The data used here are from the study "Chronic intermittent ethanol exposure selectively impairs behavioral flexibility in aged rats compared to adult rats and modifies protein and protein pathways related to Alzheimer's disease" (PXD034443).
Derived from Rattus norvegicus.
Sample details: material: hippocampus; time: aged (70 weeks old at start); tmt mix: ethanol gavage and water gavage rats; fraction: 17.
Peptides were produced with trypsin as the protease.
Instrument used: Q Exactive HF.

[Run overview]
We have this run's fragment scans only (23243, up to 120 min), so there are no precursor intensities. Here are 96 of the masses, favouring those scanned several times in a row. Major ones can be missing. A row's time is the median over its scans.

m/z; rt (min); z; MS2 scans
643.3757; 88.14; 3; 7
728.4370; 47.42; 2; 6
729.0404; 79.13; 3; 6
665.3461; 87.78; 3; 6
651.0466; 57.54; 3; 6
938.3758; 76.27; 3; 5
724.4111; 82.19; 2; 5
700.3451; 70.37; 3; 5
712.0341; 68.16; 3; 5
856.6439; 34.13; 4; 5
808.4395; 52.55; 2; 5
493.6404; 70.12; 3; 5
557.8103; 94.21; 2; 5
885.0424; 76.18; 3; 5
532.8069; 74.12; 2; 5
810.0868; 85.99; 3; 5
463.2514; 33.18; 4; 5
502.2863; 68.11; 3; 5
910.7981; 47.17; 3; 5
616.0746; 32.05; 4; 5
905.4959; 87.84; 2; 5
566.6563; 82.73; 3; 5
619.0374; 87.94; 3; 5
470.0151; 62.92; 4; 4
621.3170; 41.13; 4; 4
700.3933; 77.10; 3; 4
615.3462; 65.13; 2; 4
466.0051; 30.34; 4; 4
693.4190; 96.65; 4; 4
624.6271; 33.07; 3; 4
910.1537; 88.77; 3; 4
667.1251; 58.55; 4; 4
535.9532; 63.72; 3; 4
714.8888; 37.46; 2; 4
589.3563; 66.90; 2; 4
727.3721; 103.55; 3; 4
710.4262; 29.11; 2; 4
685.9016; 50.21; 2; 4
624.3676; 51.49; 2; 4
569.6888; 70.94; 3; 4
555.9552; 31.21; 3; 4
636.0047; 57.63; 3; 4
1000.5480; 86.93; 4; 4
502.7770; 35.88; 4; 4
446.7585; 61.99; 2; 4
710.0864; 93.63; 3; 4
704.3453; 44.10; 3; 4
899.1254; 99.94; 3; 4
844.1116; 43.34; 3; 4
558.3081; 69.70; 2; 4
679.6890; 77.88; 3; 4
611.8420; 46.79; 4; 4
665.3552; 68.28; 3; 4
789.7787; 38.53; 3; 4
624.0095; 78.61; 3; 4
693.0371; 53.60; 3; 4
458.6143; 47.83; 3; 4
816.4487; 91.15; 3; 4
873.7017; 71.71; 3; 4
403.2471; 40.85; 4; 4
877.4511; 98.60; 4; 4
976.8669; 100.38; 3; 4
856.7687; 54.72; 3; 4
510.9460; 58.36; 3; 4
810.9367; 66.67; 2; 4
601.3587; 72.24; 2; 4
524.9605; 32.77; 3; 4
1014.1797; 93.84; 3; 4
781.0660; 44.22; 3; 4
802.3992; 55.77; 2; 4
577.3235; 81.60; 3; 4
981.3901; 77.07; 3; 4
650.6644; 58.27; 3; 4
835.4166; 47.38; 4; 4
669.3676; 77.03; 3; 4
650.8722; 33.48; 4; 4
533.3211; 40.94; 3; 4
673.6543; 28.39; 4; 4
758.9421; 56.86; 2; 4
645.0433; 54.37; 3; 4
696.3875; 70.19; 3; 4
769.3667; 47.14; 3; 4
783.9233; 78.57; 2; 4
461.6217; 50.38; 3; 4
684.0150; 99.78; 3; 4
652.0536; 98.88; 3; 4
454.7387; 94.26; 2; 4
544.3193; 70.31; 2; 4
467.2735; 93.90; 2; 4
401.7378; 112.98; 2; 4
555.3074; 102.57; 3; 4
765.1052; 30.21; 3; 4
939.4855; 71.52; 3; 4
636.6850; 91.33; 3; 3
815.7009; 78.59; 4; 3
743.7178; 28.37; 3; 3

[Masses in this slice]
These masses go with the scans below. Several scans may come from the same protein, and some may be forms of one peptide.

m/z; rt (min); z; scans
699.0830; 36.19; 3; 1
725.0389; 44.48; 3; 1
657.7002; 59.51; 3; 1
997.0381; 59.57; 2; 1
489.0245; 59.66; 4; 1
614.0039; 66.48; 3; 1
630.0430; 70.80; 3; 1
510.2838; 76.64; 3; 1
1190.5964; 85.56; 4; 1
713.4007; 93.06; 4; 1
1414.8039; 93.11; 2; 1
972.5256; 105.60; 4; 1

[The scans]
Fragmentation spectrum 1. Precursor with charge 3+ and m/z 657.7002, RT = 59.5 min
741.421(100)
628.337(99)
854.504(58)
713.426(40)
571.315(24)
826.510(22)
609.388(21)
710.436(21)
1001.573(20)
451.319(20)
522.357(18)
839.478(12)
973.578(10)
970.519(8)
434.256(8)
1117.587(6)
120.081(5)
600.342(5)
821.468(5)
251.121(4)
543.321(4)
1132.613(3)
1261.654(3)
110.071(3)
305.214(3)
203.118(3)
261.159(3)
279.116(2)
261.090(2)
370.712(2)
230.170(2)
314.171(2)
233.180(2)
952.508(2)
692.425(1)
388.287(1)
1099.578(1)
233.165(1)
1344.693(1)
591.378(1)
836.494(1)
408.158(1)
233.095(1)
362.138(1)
Annotation: y1 +K[TMTpro] (451.319), y2 +A (522.357), y3 +S (609.388), y4 +T (710.436), y5 +E (839.478), y6 +M (970.519), y7 +F (1117.587), b1 +[TMTpro]-E (434.256), b2 +H (571.315), b3 +G (628.337), b4 +L (741.421), b5 +I (854.504), b6 +F (1001.573), b7 +M (1132.613), b8 +E (1261.654), y3-H2O (591.378), y4-H2O (692.425), y5-H2O (821.468), y6-H2O (952.508), y7-H2O (1099.578), b5-H2O (836.494), b9-H2O (1344.693), a2 (543.321), a3 (600.342), a4 (713.426), a5 (826.510), a6 (973.578), internal ME-CO (233.095), internal IF-CO (233.165), internal FM-CO (251.121), internal ME (261.090), internal IF (261.159), internal FM (279.116), internal MET (362.138), internal FME (408.158), immonium H (110.071), immonium F (120.081), whole tag (305.214)
Best candidate: [TMTpro]-EHGLIFMETSAK[TMTpro]
ID confidence: 99%
Protein: Ras-related protein Rab-2A (Rab2a, P05712)

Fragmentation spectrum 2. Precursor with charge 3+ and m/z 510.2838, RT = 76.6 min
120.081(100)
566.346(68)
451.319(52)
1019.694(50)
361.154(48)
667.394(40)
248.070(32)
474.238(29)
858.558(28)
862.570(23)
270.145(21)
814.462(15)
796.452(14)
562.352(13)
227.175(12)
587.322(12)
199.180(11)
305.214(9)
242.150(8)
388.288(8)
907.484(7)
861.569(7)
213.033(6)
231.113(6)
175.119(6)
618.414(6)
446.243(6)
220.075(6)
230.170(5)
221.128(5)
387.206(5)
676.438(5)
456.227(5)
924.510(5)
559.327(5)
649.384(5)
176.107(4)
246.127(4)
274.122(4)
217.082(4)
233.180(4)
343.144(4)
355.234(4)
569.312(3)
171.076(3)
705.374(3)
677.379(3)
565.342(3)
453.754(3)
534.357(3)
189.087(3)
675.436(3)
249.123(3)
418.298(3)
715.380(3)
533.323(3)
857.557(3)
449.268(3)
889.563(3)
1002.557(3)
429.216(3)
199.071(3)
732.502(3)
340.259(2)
Annotation: y1 +K[TMTpro] (451.319), y2 +D (566.346), y3 +T (667.394), y4 +F (814.462), b2 +SC[Carbamidomethyl] (248.070), b3 +L (361.154), b4 +L (474.238), b5 +L (587.322), b6 +Q (715.380), y3-H2O (649.384), y4-H2O (796.452), y5-H2O (924.510), b3-H2O (343.144), b4-H2O (456.227), b5-H2O (569.312), a2 (220.075), a4 (446.243), a5 (559.327), internal TD-CO (189.087), internal TD-H2O (199.071), internal LL-CO (199.180), internal TD (217.082), internal FT-CO (221.128), internal LL (227.175), internal FT-H2O (231.113), internal LQ (242.150), internal C[Carbamidomethyl]L-CO (246.127), internal FT (249.123), internal C[Carbamidomethyl]L (274.122), internal LLL (340.259), internal LLQ (355.234), internal C[Carbamidomethyl]LL (387.206), immonium F (120.081), whole tag (305.214)
Best candidate: SC[Carbamidomethyl]LLLQFTDK[TMTpro]
ID confidence: 99%
Protein: Ras-related protein Rab-2A (Rab2a, P05712)

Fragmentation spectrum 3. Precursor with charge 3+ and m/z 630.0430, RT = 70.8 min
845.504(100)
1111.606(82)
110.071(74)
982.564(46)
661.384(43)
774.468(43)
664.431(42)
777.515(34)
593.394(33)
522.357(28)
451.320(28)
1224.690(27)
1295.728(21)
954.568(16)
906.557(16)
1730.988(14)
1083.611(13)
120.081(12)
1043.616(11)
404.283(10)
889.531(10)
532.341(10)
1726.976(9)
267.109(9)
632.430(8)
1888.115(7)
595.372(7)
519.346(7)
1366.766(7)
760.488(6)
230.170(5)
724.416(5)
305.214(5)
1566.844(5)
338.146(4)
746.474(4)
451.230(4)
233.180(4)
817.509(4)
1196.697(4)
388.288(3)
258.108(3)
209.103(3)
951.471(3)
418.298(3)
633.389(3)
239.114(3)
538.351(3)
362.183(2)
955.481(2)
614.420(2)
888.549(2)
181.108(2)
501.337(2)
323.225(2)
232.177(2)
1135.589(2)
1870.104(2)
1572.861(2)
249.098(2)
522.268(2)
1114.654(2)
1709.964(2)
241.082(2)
Annotation: y1 +K[TMTpro] (451.320), y2 +A (522.357), y3 +A (593.394), y4 +A (664.431), y5 +L (777.515), y6 +E (906.557), y7 +H (1043.616), y8 +A (1114.654), b1 +[TMTpro]-V (404.283), b2 +Q (532.341), b3 +E (661.384), b4 +L (774.468), b5 +A (845.504), b6 +H (982.564), b7 +E (1111.606), b8 +L (1224.690), b9 +A (1295.728), b10 +A (1366.766), y5-NH3 (760.488), y6-H2O (888.549), y6-NH3 (889.531), a3 (633.389), a4 (746.474), a5 (817.509), a6 (954.568), a7 (1083.611), a8 (1196.697), precursor (1888.115), internal AH-CO (181.108), internal AH (209.103), internal HE-CO (239.114), internal HE-H2O (249.098), internal QE (258.108), internal HE (267.109), internal AHE (338.146), internal ELAH (451.230), immonium H (110.071), whole tag (305.214)
Best candidate: [TMTpro]-VQELAHELAAAK[TMTpro]
ID confidence: 99%
Protein: Peroxisomal membrane protein PEX14 (Pex14, Q642G4)

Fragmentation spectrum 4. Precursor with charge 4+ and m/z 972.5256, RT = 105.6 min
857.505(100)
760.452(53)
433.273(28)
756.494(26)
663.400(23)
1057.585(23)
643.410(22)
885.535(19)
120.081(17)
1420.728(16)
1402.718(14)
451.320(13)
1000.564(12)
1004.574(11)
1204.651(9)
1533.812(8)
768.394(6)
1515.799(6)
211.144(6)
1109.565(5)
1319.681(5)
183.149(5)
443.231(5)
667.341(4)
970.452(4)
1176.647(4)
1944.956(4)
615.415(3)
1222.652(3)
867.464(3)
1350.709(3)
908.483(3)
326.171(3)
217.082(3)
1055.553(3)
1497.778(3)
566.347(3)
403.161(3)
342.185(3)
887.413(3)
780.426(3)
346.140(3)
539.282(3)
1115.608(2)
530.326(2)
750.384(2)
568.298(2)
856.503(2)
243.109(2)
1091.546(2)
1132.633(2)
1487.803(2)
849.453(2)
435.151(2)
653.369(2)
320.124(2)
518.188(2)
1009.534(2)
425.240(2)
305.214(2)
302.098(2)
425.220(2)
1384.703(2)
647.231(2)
Annotation: y1 +K[TMTpro] (451.320), y2 +D (566.347), y3 +P (663.400), y4 +P (760.452), y5 +P (857.505), y6 +F (1004.574), y7 +Q (1132.633), b1 +[TMTpro]-Q (433.273), b2 +P (530.326), b3 +L (643.410), b4 +L (756.494), b5 +E (885.535), b6 +D (1000.564), b7 +G (1057.585), b8 +F (1204.651), b9 +D (1319.681), b10 +T (1420.728), b11 +I (1533.812), y7-NH3 (1115.608), b10-H2O (1402.718), b11-H2O (1515.799), a3 (615.415), internal PL-CO (183.149), internal PL (211.144), internal DT (217.082), internal NQ (243.109), internal EDG (302.098), internal DGF (320.124), internal PLD (326.171), internal PLM (342.185), internal PLDV (425.240), internal DGFD (435.151), internal PLMT (443.231), internal PLDVN (539.282), internal PLLED (568.298), internal PLMTPL (653.369), internal PLDVNQ (667.341), immonium F (120.081), whole tag (305.214)
Best candidate: [TMTpro]-QPLLEDGFDTIPLMTPLDVNQLQFPPPDK[TMTpro]
ID confidence: 99%
Protein: Neuronal vesicle trafficking-associated protein 1 (Nsg1, P02683)

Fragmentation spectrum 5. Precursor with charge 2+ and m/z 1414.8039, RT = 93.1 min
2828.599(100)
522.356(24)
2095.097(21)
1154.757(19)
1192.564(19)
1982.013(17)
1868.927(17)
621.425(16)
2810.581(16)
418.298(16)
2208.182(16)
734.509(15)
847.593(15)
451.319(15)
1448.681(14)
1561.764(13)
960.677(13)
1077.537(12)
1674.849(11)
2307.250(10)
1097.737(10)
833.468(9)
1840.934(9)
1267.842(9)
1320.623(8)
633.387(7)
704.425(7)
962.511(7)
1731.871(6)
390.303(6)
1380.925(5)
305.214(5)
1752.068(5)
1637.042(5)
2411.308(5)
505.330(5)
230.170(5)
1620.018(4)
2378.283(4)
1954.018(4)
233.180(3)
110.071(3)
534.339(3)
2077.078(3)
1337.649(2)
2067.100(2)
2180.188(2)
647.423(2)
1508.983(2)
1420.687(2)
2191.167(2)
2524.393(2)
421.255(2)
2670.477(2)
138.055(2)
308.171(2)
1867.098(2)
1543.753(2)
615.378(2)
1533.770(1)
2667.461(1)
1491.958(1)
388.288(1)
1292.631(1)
Annotation: y1 +K[TMTpro] (451.319), y2 +A (522.356), y3 +V (621.425), y4 +L (734.509), y5 +L (847.593), y6 +L (960.677), y7 +H (1097.737), y8 +G (1154.757), y9 +L (1267.842), y10 +L (1380.925), y11 +Q (1508.983), y12 +Q (1637.042), y13 +D (1752.068), y14 +D (1867.098), y19 (2411.308), b1 +[TMTpro]-I (418.298), b2 +S (505.330), b3 +Q (633.387), b4 +A (704.425), b5 +E (833.468), b6 +E (962.511), b7 +D (1077.537), b8 +D (1192.564), b9 +Q (1320.623), b10 +Q (1448.681), b11 +L (1561.764), b12 +L (1674.849), b13 +G (1731.871), b14 +H (1868.927), b15 +L (1982.013), b16 +L (2095.097), b17 +L (2208.182), b18 +V (2307.250), b19 +A (2378.283), y11-NH3 (1491.958), y12-NH3 (1620.018), b3-H2O (615.378), b11-H2O (1543.753), b16-H2O (2077.078), b17-NH3 (2191.167), a1 (390.303), a9 (1292.631), a10 (1420.687), a11 (1533.770), a14 (1840.934), a15 (1954.018), a16 (2067.100), a17 (2180.188), precursor (2828.599), internal LGH (308.171), internal LLGH (421.255), immonium H (110.071), whole tag (305.214)
Best candidate: [TMTpro]-ISQAEEDDQQLLGHLLLVAK[TMTpro]
ID confidence: 99%
Protein: Histidine triad nucleotide binding protein 2 (Hint2, D4AB01)

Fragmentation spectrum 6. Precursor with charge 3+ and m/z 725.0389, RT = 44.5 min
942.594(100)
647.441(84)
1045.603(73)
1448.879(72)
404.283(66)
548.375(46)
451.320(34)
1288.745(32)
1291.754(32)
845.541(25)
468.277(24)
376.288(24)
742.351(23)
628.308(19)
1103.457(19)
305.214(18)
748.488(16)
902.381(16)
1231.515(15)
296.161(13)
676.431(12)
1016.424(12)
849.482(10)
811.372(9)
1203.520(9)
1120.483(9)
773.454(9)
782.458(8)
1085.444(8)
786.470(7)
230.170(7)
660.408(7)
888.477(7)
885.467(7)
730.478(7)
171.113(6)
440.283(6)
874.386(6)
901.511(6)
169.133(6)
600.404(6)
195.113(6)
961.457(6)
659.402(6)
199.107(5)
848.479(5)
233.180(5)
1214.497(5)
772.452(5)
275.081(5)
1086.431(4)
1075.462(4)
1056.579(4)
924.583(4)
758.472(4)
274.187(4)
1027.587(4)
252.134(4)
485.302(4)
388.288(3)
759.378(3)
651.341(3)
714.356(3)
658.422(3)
Annotation: y1 +K[TMTpro] (451.320), y3 +PV (647.441), y4 +T (748.488), y5 +P (845.541), y6 +P (942.594), b1 +[TMTpro]-Y (468.277), b2 +C[Carbamidomethyl] (628.308), b3 +N (742.351), b4 +C[Carbamidomethyl] (902.381), b5 +N (1016.424), b6 +S (1103.457), b7 +Q (1231.515), y4-H2O (730.478), y6-H2O (924.583), b6-H2O (1085.444), b6-NH3 (1086.431), b7-NH3 (1214.497), a1 (440.283), a3 (714.356), a4 (874.386), a6 (1075.462), a7 (1203.520), internal PT-CO (171.113), internal PP (195.113), internal PT (199.107), internal C[Carbamidomethyl]N (275.081), internal PPT (296.161), whole tag (305.214)
Best candidate: [TMTpro]-YC[Carbamidomethyl]NC[Carbamidomethyl]NSQPPTPVK[TMTpro]
ID confidence: 99%
Protein: Phosphofurin acidic cluster sorting protein 2 (Pacs2, D3ZJG4)

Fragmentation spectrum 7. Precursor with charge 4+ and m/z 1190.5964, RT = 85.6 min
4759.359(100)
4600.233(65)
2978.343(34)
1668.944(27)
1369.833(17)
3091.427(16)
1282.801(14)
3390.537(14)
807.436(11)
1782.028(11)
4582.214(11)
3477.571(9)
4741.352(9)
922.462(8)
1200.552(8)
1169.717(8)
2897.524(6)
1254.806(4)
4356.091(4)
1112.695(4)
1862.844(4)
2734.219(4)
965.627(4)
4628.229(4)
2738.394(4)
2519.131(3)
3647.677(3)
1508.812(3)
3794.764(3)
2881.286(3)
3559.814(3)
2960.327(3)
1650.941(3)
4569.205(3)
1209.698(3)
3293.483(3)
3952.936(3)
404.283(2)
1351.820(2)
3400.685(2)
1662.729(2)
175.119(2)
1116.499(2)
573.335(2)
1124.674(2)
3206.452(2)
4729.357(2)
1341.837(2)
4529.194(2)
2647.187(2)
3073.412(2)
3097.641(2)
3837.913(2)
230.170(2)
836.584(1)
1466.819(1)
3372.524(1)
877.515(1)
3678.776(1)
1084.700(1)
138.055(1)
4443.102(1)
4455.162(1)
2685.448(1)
Annotation: y1 +R (175.119), y5 (573.335), y7 +FS (807.436), y8 +D (922.462), y10 +YD (1200.552), y14 (1662.729), y16 +LS (1862.844), y23 (2519.131), y24 +Q (2647.187), y25 +S (2734.219), y26 +F (2881.286), y27 +P (2978.343), y28 +I (3091.427), y29 +D (3206.452), y30 +S (3293.483), y31 +P (3390.537), y32 +S (3477.571), y34 +GI (3647.677), y35 +F (3794.764), y37 +K[TMTpro]E (4356.091), b1 +[TMTpro]-V (404.283), b2 +K[TMTpro] (836.584), b3 +E (965.627), b4 +F (1112.695), b5 +G (1169.717), b6 +I (1282.801), b7 +S (1369.833), b10 +PSD (1668.944), b11 +I (1782.028), b20 (2685.448), b22 +PD (2897.524), b24 +LS (3097.641), b28 (3559.814), b30 +YD (3837.913), b31 +D (3952.936), y27-H2O (2960.327), y28-H2O (3073.412), y31-H2O (3372.524), b7-H2O (1351.820), b10-H2O (1650.941), a4 (1084.700), a6 (1254.806), a7 (1341.837), precursor (4759.359)
Best candidate: [TMTpro]-VK[TMTpro]EFGISPSDIPFSQGSGSRPDLSPSYDYDDFSPSITR
ID confidence: 99%
Protein: Kinesin-like protein (rCG_44775, A6I5I0)

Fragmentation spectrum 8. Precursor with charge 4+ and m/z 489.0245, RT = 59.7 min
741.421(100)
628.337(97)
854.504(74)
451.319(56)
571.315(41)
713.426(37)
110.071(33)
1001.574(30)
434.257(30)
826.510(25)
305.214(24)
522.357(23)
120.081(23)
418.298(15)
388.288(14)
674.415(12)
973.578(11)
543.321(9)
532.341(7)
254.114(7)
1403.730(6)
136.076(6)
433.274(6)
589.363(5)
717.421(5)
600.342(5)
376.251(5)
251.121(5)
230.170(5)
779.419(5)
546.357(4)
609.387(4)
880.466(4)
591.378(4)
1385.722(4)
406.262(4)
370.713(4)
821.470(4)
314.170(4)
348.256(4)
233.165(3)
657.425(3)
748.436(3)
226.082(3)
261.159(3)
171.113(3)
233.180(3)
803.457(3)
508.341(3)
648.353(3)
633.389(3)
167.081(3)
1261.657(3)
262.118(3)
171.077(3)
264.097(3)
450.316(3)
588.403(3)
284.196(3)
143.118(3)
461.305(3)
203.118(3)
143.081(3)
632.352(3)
Against scan 1, this peptide measures about 18.01 Da lighter. The peaks in common include that scan's b3, b4, b5, b6, b8, y1, y2 and y3. Shifted by that mass: that scan's y5 to 821.470.
Annotation: y1 +K[TMTpro] (451.319), y2 +A (522.357), y3 +S (609.387), y5 +ET[Dehydrated] (821.470), b1 +[TMTpro]-E (434.257), b2 +H (571.315), b3 +G (628.337), b4 +L (741.421), b5 +I (854.504), b6 +F (1001.574), b8 +ME (1261.657), y3-H2O (591.378), y4-H2O (674.415), y5-H2O (803.457), a1 (406.262), a2 (543.321), a3 (600.342), a4 (713.426), a5 (826.510), a6 (973.578), internal T[Dehydrated]S-CO (143.081), internal GL-CO (143.118), internal T[Dehydrated]S (171.077), internal GL (171.113), internal IF-CO (233.165), internal IF (261.159), internal GLI (284.196), immonium H (110.071), immonium F (120.081), whole tag (305.214)
Best candidate: [TMTpro]-EHGLIFMET[Dehydrated]SAK[TMTpro]
ID confidence: 80%
Other contenders: [TMTpro]-EHGLIFMETS[Dehydrated]AK[TMTpro] (confidence 5%); none of these (confidence 15%)
These differ only in where the modification sits.
Protein: Ras-related protein Rab-2A (Rab2a, P05712)

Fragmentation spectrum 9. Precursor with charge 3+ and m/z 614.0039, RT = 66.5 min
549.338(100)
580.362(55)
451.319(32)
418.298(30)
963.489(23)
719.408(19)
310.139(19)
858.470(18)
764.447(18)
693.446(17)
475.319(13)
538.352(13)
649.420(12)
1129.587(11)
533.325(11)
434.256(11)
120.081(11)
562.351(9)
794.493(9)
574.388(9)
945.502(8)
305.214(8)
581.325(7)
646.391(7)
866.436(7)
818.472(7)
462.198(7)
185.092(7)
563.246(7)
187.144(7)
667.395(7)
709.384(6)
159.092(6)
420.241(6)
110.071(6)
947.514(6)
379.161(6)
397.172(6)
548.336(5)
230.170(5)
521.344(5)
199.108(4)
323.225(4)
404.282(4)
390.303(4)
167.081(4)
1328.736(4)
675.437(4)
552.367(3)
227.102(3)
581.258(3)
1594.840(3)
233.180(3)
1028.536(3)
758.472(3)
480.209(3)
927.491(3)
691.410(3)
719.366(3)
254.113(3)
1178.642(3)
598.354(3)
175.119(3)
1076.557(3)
Annotation: y1 +K[TMTpro] (451.319), y2 +S (538.352), y3 +E (667.395), y4 +P (764.447), b1 +[TMTpro]-D (420.241), b2 +I (533.325), b3 +W (719.408), b4 +V (818.472), b5 +E (947.514), b6 +E (1076.557), a3 (691.410), immonium W (159.092), whole tag (305.214)
Best candidate: [TMTpro]-DIWVEEPESK[TMTpro]
ID confidence: 99%
Protein: Amine oxidase [flavin-containing] A (Maoa, P21396)

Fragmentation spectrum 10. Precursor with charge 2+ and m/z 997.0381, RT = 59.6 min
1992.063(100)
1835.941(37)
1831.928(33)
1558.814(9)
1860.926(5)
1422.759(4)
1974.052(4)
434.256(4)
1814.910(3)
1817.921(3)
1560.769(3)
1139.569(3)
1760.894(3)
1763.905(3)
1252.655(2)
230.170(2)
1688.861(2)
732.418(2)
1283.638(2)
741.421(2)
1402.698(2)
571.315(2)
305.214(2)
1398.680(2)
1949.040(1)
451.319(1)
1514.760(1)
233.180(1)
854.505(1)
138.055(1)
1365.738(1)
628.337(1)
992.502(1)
Annotation: y1 +K[TMTpro] (451.319), y6 (992.502), y7 +F (1139.569), y8 +I (1252.655), y9 +L (1365.738), y10 +G (1422.759), b1 +[TMTpro]-E (434.256), b2 +H (571.315), b3 +G (628.337), b4 +L (741.421), b5 +I (854.505), b8 +FME[Cation:Na] (1283.638), whole tag (305.214)
Best candidate: [TMTpro]-EHGLIFMETSAK[TMTpro] plus a sodium ion in place of a proton (+21.982 Da), site not determined
ID confidence: 40%
Other contenders: none of these (confidence 60%)
Protein: Ras-related protein Rab-2A (Rab2a, P05712), if the peptide is right

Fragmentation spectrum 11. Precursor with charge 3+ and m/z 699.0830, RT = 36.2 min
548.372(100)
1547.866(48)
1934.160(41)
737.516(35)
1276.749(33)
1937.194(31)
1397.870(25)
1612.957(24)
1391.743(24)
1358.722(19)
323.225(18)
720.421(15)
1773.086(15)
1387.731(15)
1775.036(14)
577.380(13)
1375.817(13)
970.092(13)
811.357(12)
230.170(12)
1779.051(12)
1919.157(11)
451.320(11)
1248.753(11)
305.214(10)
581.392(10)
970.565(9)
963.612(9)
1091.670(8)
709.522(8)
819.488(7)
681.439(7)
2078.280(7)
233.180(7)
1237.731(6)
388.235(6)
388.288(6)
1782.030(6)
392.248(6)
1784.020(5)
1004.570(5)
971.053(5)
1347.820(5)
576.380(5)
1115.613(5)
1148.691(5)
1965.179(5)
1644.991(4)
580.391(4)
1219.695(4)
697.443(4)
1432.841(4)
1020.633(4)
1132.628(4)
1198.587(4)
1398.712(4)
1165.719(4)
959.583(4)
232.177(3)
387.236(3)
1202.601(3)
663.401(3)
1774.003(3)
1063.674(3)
Annotation: y1 +K[TMTpro] (451.320), y2 +P (548.372), y3 +D (663.401), y4 +G (720.421), y5 +V (819.488), y7 +GQ (1004.570), y9 +GA (1132.628), y11 +PE (1358.722), b1 +[TMTpro]-K[TMTpro] (737.516), b3 +PE (963.612), b4 +G (1020.633), b5 +A (1091.670), b6 +G (1148.691), b7 +Q (1276.749), b8 +V (1375.817), b9 +G (1432.841), b10 +D (1547.866), a1 (709.522), a5 (1063.674), a7 (1248.753), a8 (1347.820), whole tag (305.214)
Best candidate: [TMTpro]-K[TMTpro]PEGAGQVGDPK[TMTpro]
ID confidence: 99%
Protein: RCG54286, isoform CRA_a (C1h19orf33, A6J9Q2)

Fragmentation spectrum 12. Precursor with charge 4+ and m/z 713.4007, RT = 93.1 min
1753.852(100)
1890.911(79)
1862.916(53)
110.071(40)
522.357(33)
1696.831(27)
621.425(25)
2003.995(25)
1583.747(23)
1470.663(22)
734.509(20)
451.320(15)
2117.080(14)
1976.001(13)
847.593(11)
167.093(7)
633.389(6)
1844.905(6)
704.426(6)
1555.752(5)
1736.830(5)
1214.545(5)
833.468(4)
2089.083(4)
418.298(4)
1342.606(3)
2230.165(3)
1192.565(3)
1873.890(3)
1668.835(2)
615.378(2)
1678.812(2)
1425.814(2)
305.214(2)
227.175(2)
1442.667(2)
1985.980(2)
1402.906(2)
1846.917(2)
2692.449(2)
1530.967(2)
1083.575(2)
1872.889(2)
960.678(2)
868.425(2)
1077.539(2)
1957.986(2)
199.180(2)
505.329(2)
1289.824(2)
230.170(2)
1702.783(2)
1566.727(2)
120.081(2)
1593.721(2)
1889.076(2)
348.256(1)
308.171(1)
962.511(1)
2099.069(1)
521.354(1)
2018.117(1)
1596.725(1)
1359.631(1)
Relative to scan 5, this peptide measures about 21.98 Da heavier. Recurring here: that scan's b6, b7, y1, y2, y3, y4, y5 and y6. Shifted by that mass: scan 5's b8 to 1214.545, b9 to 1342.606, b10 to 1470.663, b11 to 1583.747, b12 to 1696.831.
Annotation: y1 +K[TMTpro] (451.320), y2 +A (522.357), y3 +V (621.425), y4 +L (734.509), y5 +L (847.593), y6 +L (960.678), y14 (1889.076), y15 +E (2018.117), b1 +[TMTpro]-I (418.298), b2 +S (505.329), b3 +Q (633.389), b4 +A (704.426), b5 +E (833.468), b6 +E (962.511), b7 +D (1077.539), b8 +D[Cation:Na] (1214.545), b9 +Q (1342.606), b10 +Q (1470.663), b11 +L (1583.747), b12 +L (1696.831), b13 +G (1753.852), b14 +H (1890.911), b15 +L (2003.995), b16 +L (2117.080), b17 +L (2230.165), b3-H2O (615.378), b11-NH3 (1566.727), b12-H2O (1678.812), b13-NH3 (1736.830), b14-H2O (1872.889), b14-NH3 (1873.890), b15-H2O (1985.980), b16-H2O (2099.069), a10 (1442.667), a11 (1555.752), a12 (1668.835), a14 (1862.916), a15 (1976.001), a16 (2089.083), internal LL-CO (199.180), internal LL (227.175), internal LGH (308.171), immonium H (110.071), whole tag (305.214)
Best candidate: [TMTpro]-ISQAEEDDQQLLGHLLLVAK[TMTpro] plus a sodium ion in place of a proton (+21.982 Da), site not determined
ID confidence: 90%
Protein: Histidine triad nucleotide binding protein 2 (Hint2, D4AB01)

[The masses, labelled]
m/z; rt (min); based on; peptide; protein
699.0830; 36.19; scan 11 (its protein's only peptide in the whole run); [TMTpro]-K[TMTpro]PEGAGQVGDPK[TMTpro]; C1h19orf33 (rests on one peptide)
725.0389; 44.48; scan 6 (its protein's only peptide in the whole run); [TMTpro]-YC[Carbamidomethyl]NC[Carbamidomethyl]NSQPPTPVK[TMTpro]; Pacs2 (rests on one peptide)
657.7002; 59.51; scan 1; [TMTpro]-EHGLIFMETSAK[TMTpro]; Rab2a
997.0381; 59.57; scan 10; [TMTpro]-EHGLIFMETSAK[TMTpro] and a sodium ion in place of a proton (+21.982 Da), position not fixed by the fragments (only a guess); Rab2a, if the peptide is right
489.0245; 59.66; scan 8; [TMTpro]-EHGLIFMET[Dehydrated]SAK[TMTpro] (site uncertain); Rab2a
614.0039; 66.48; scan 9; [TMTpro]-DIWVEEPESK[TMTpro]; Maoa
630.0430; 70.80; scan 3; [TMTpro]-VQELAHELAAAK[TMTpro]; Pex14
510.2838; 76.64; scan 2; SC[Carbamidomethyl]LLLQFTDK[TMTpro]; Rab2a
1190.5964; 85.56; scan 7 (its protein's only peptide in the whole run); [TMTpro]-VK[TMTpro]EFGISPSDIPFSQGSGSRPDLSPSYDYDDFSPSITR; Kinesin-like protein (A6I5I0) (rests on one peptide)
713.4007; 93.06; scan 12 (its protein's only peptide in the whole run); [TMTpro]-ISQAEEDDQQLLGHLLLVAK[TMTpro] with a sodium ion in place of a proton (+21.982 Da); the site is not settled; Hint2 (rests on one peptide)
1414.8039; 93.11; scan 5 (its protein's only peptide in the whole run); [TMTpro]-ISQAEEDDQQLLGHLLLVAK[TMTpro]; Hint2 (rests on one peptide)
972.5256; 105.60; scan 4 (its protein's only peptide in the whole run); [TMTpro]-QPLLEDGFDTIPLMTPLDVNQLQFPPPDK[TMTpro]; Nsg1 (rests on one peptide)

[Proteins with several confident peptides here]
- Scans 1, 2 and 8: 2 peptides of Ras-related protein Rab-2A (Rab2a, P05712). These scans cover residues 20-29 and 140-151 of its 212 residues. Scan 10 may belong here too.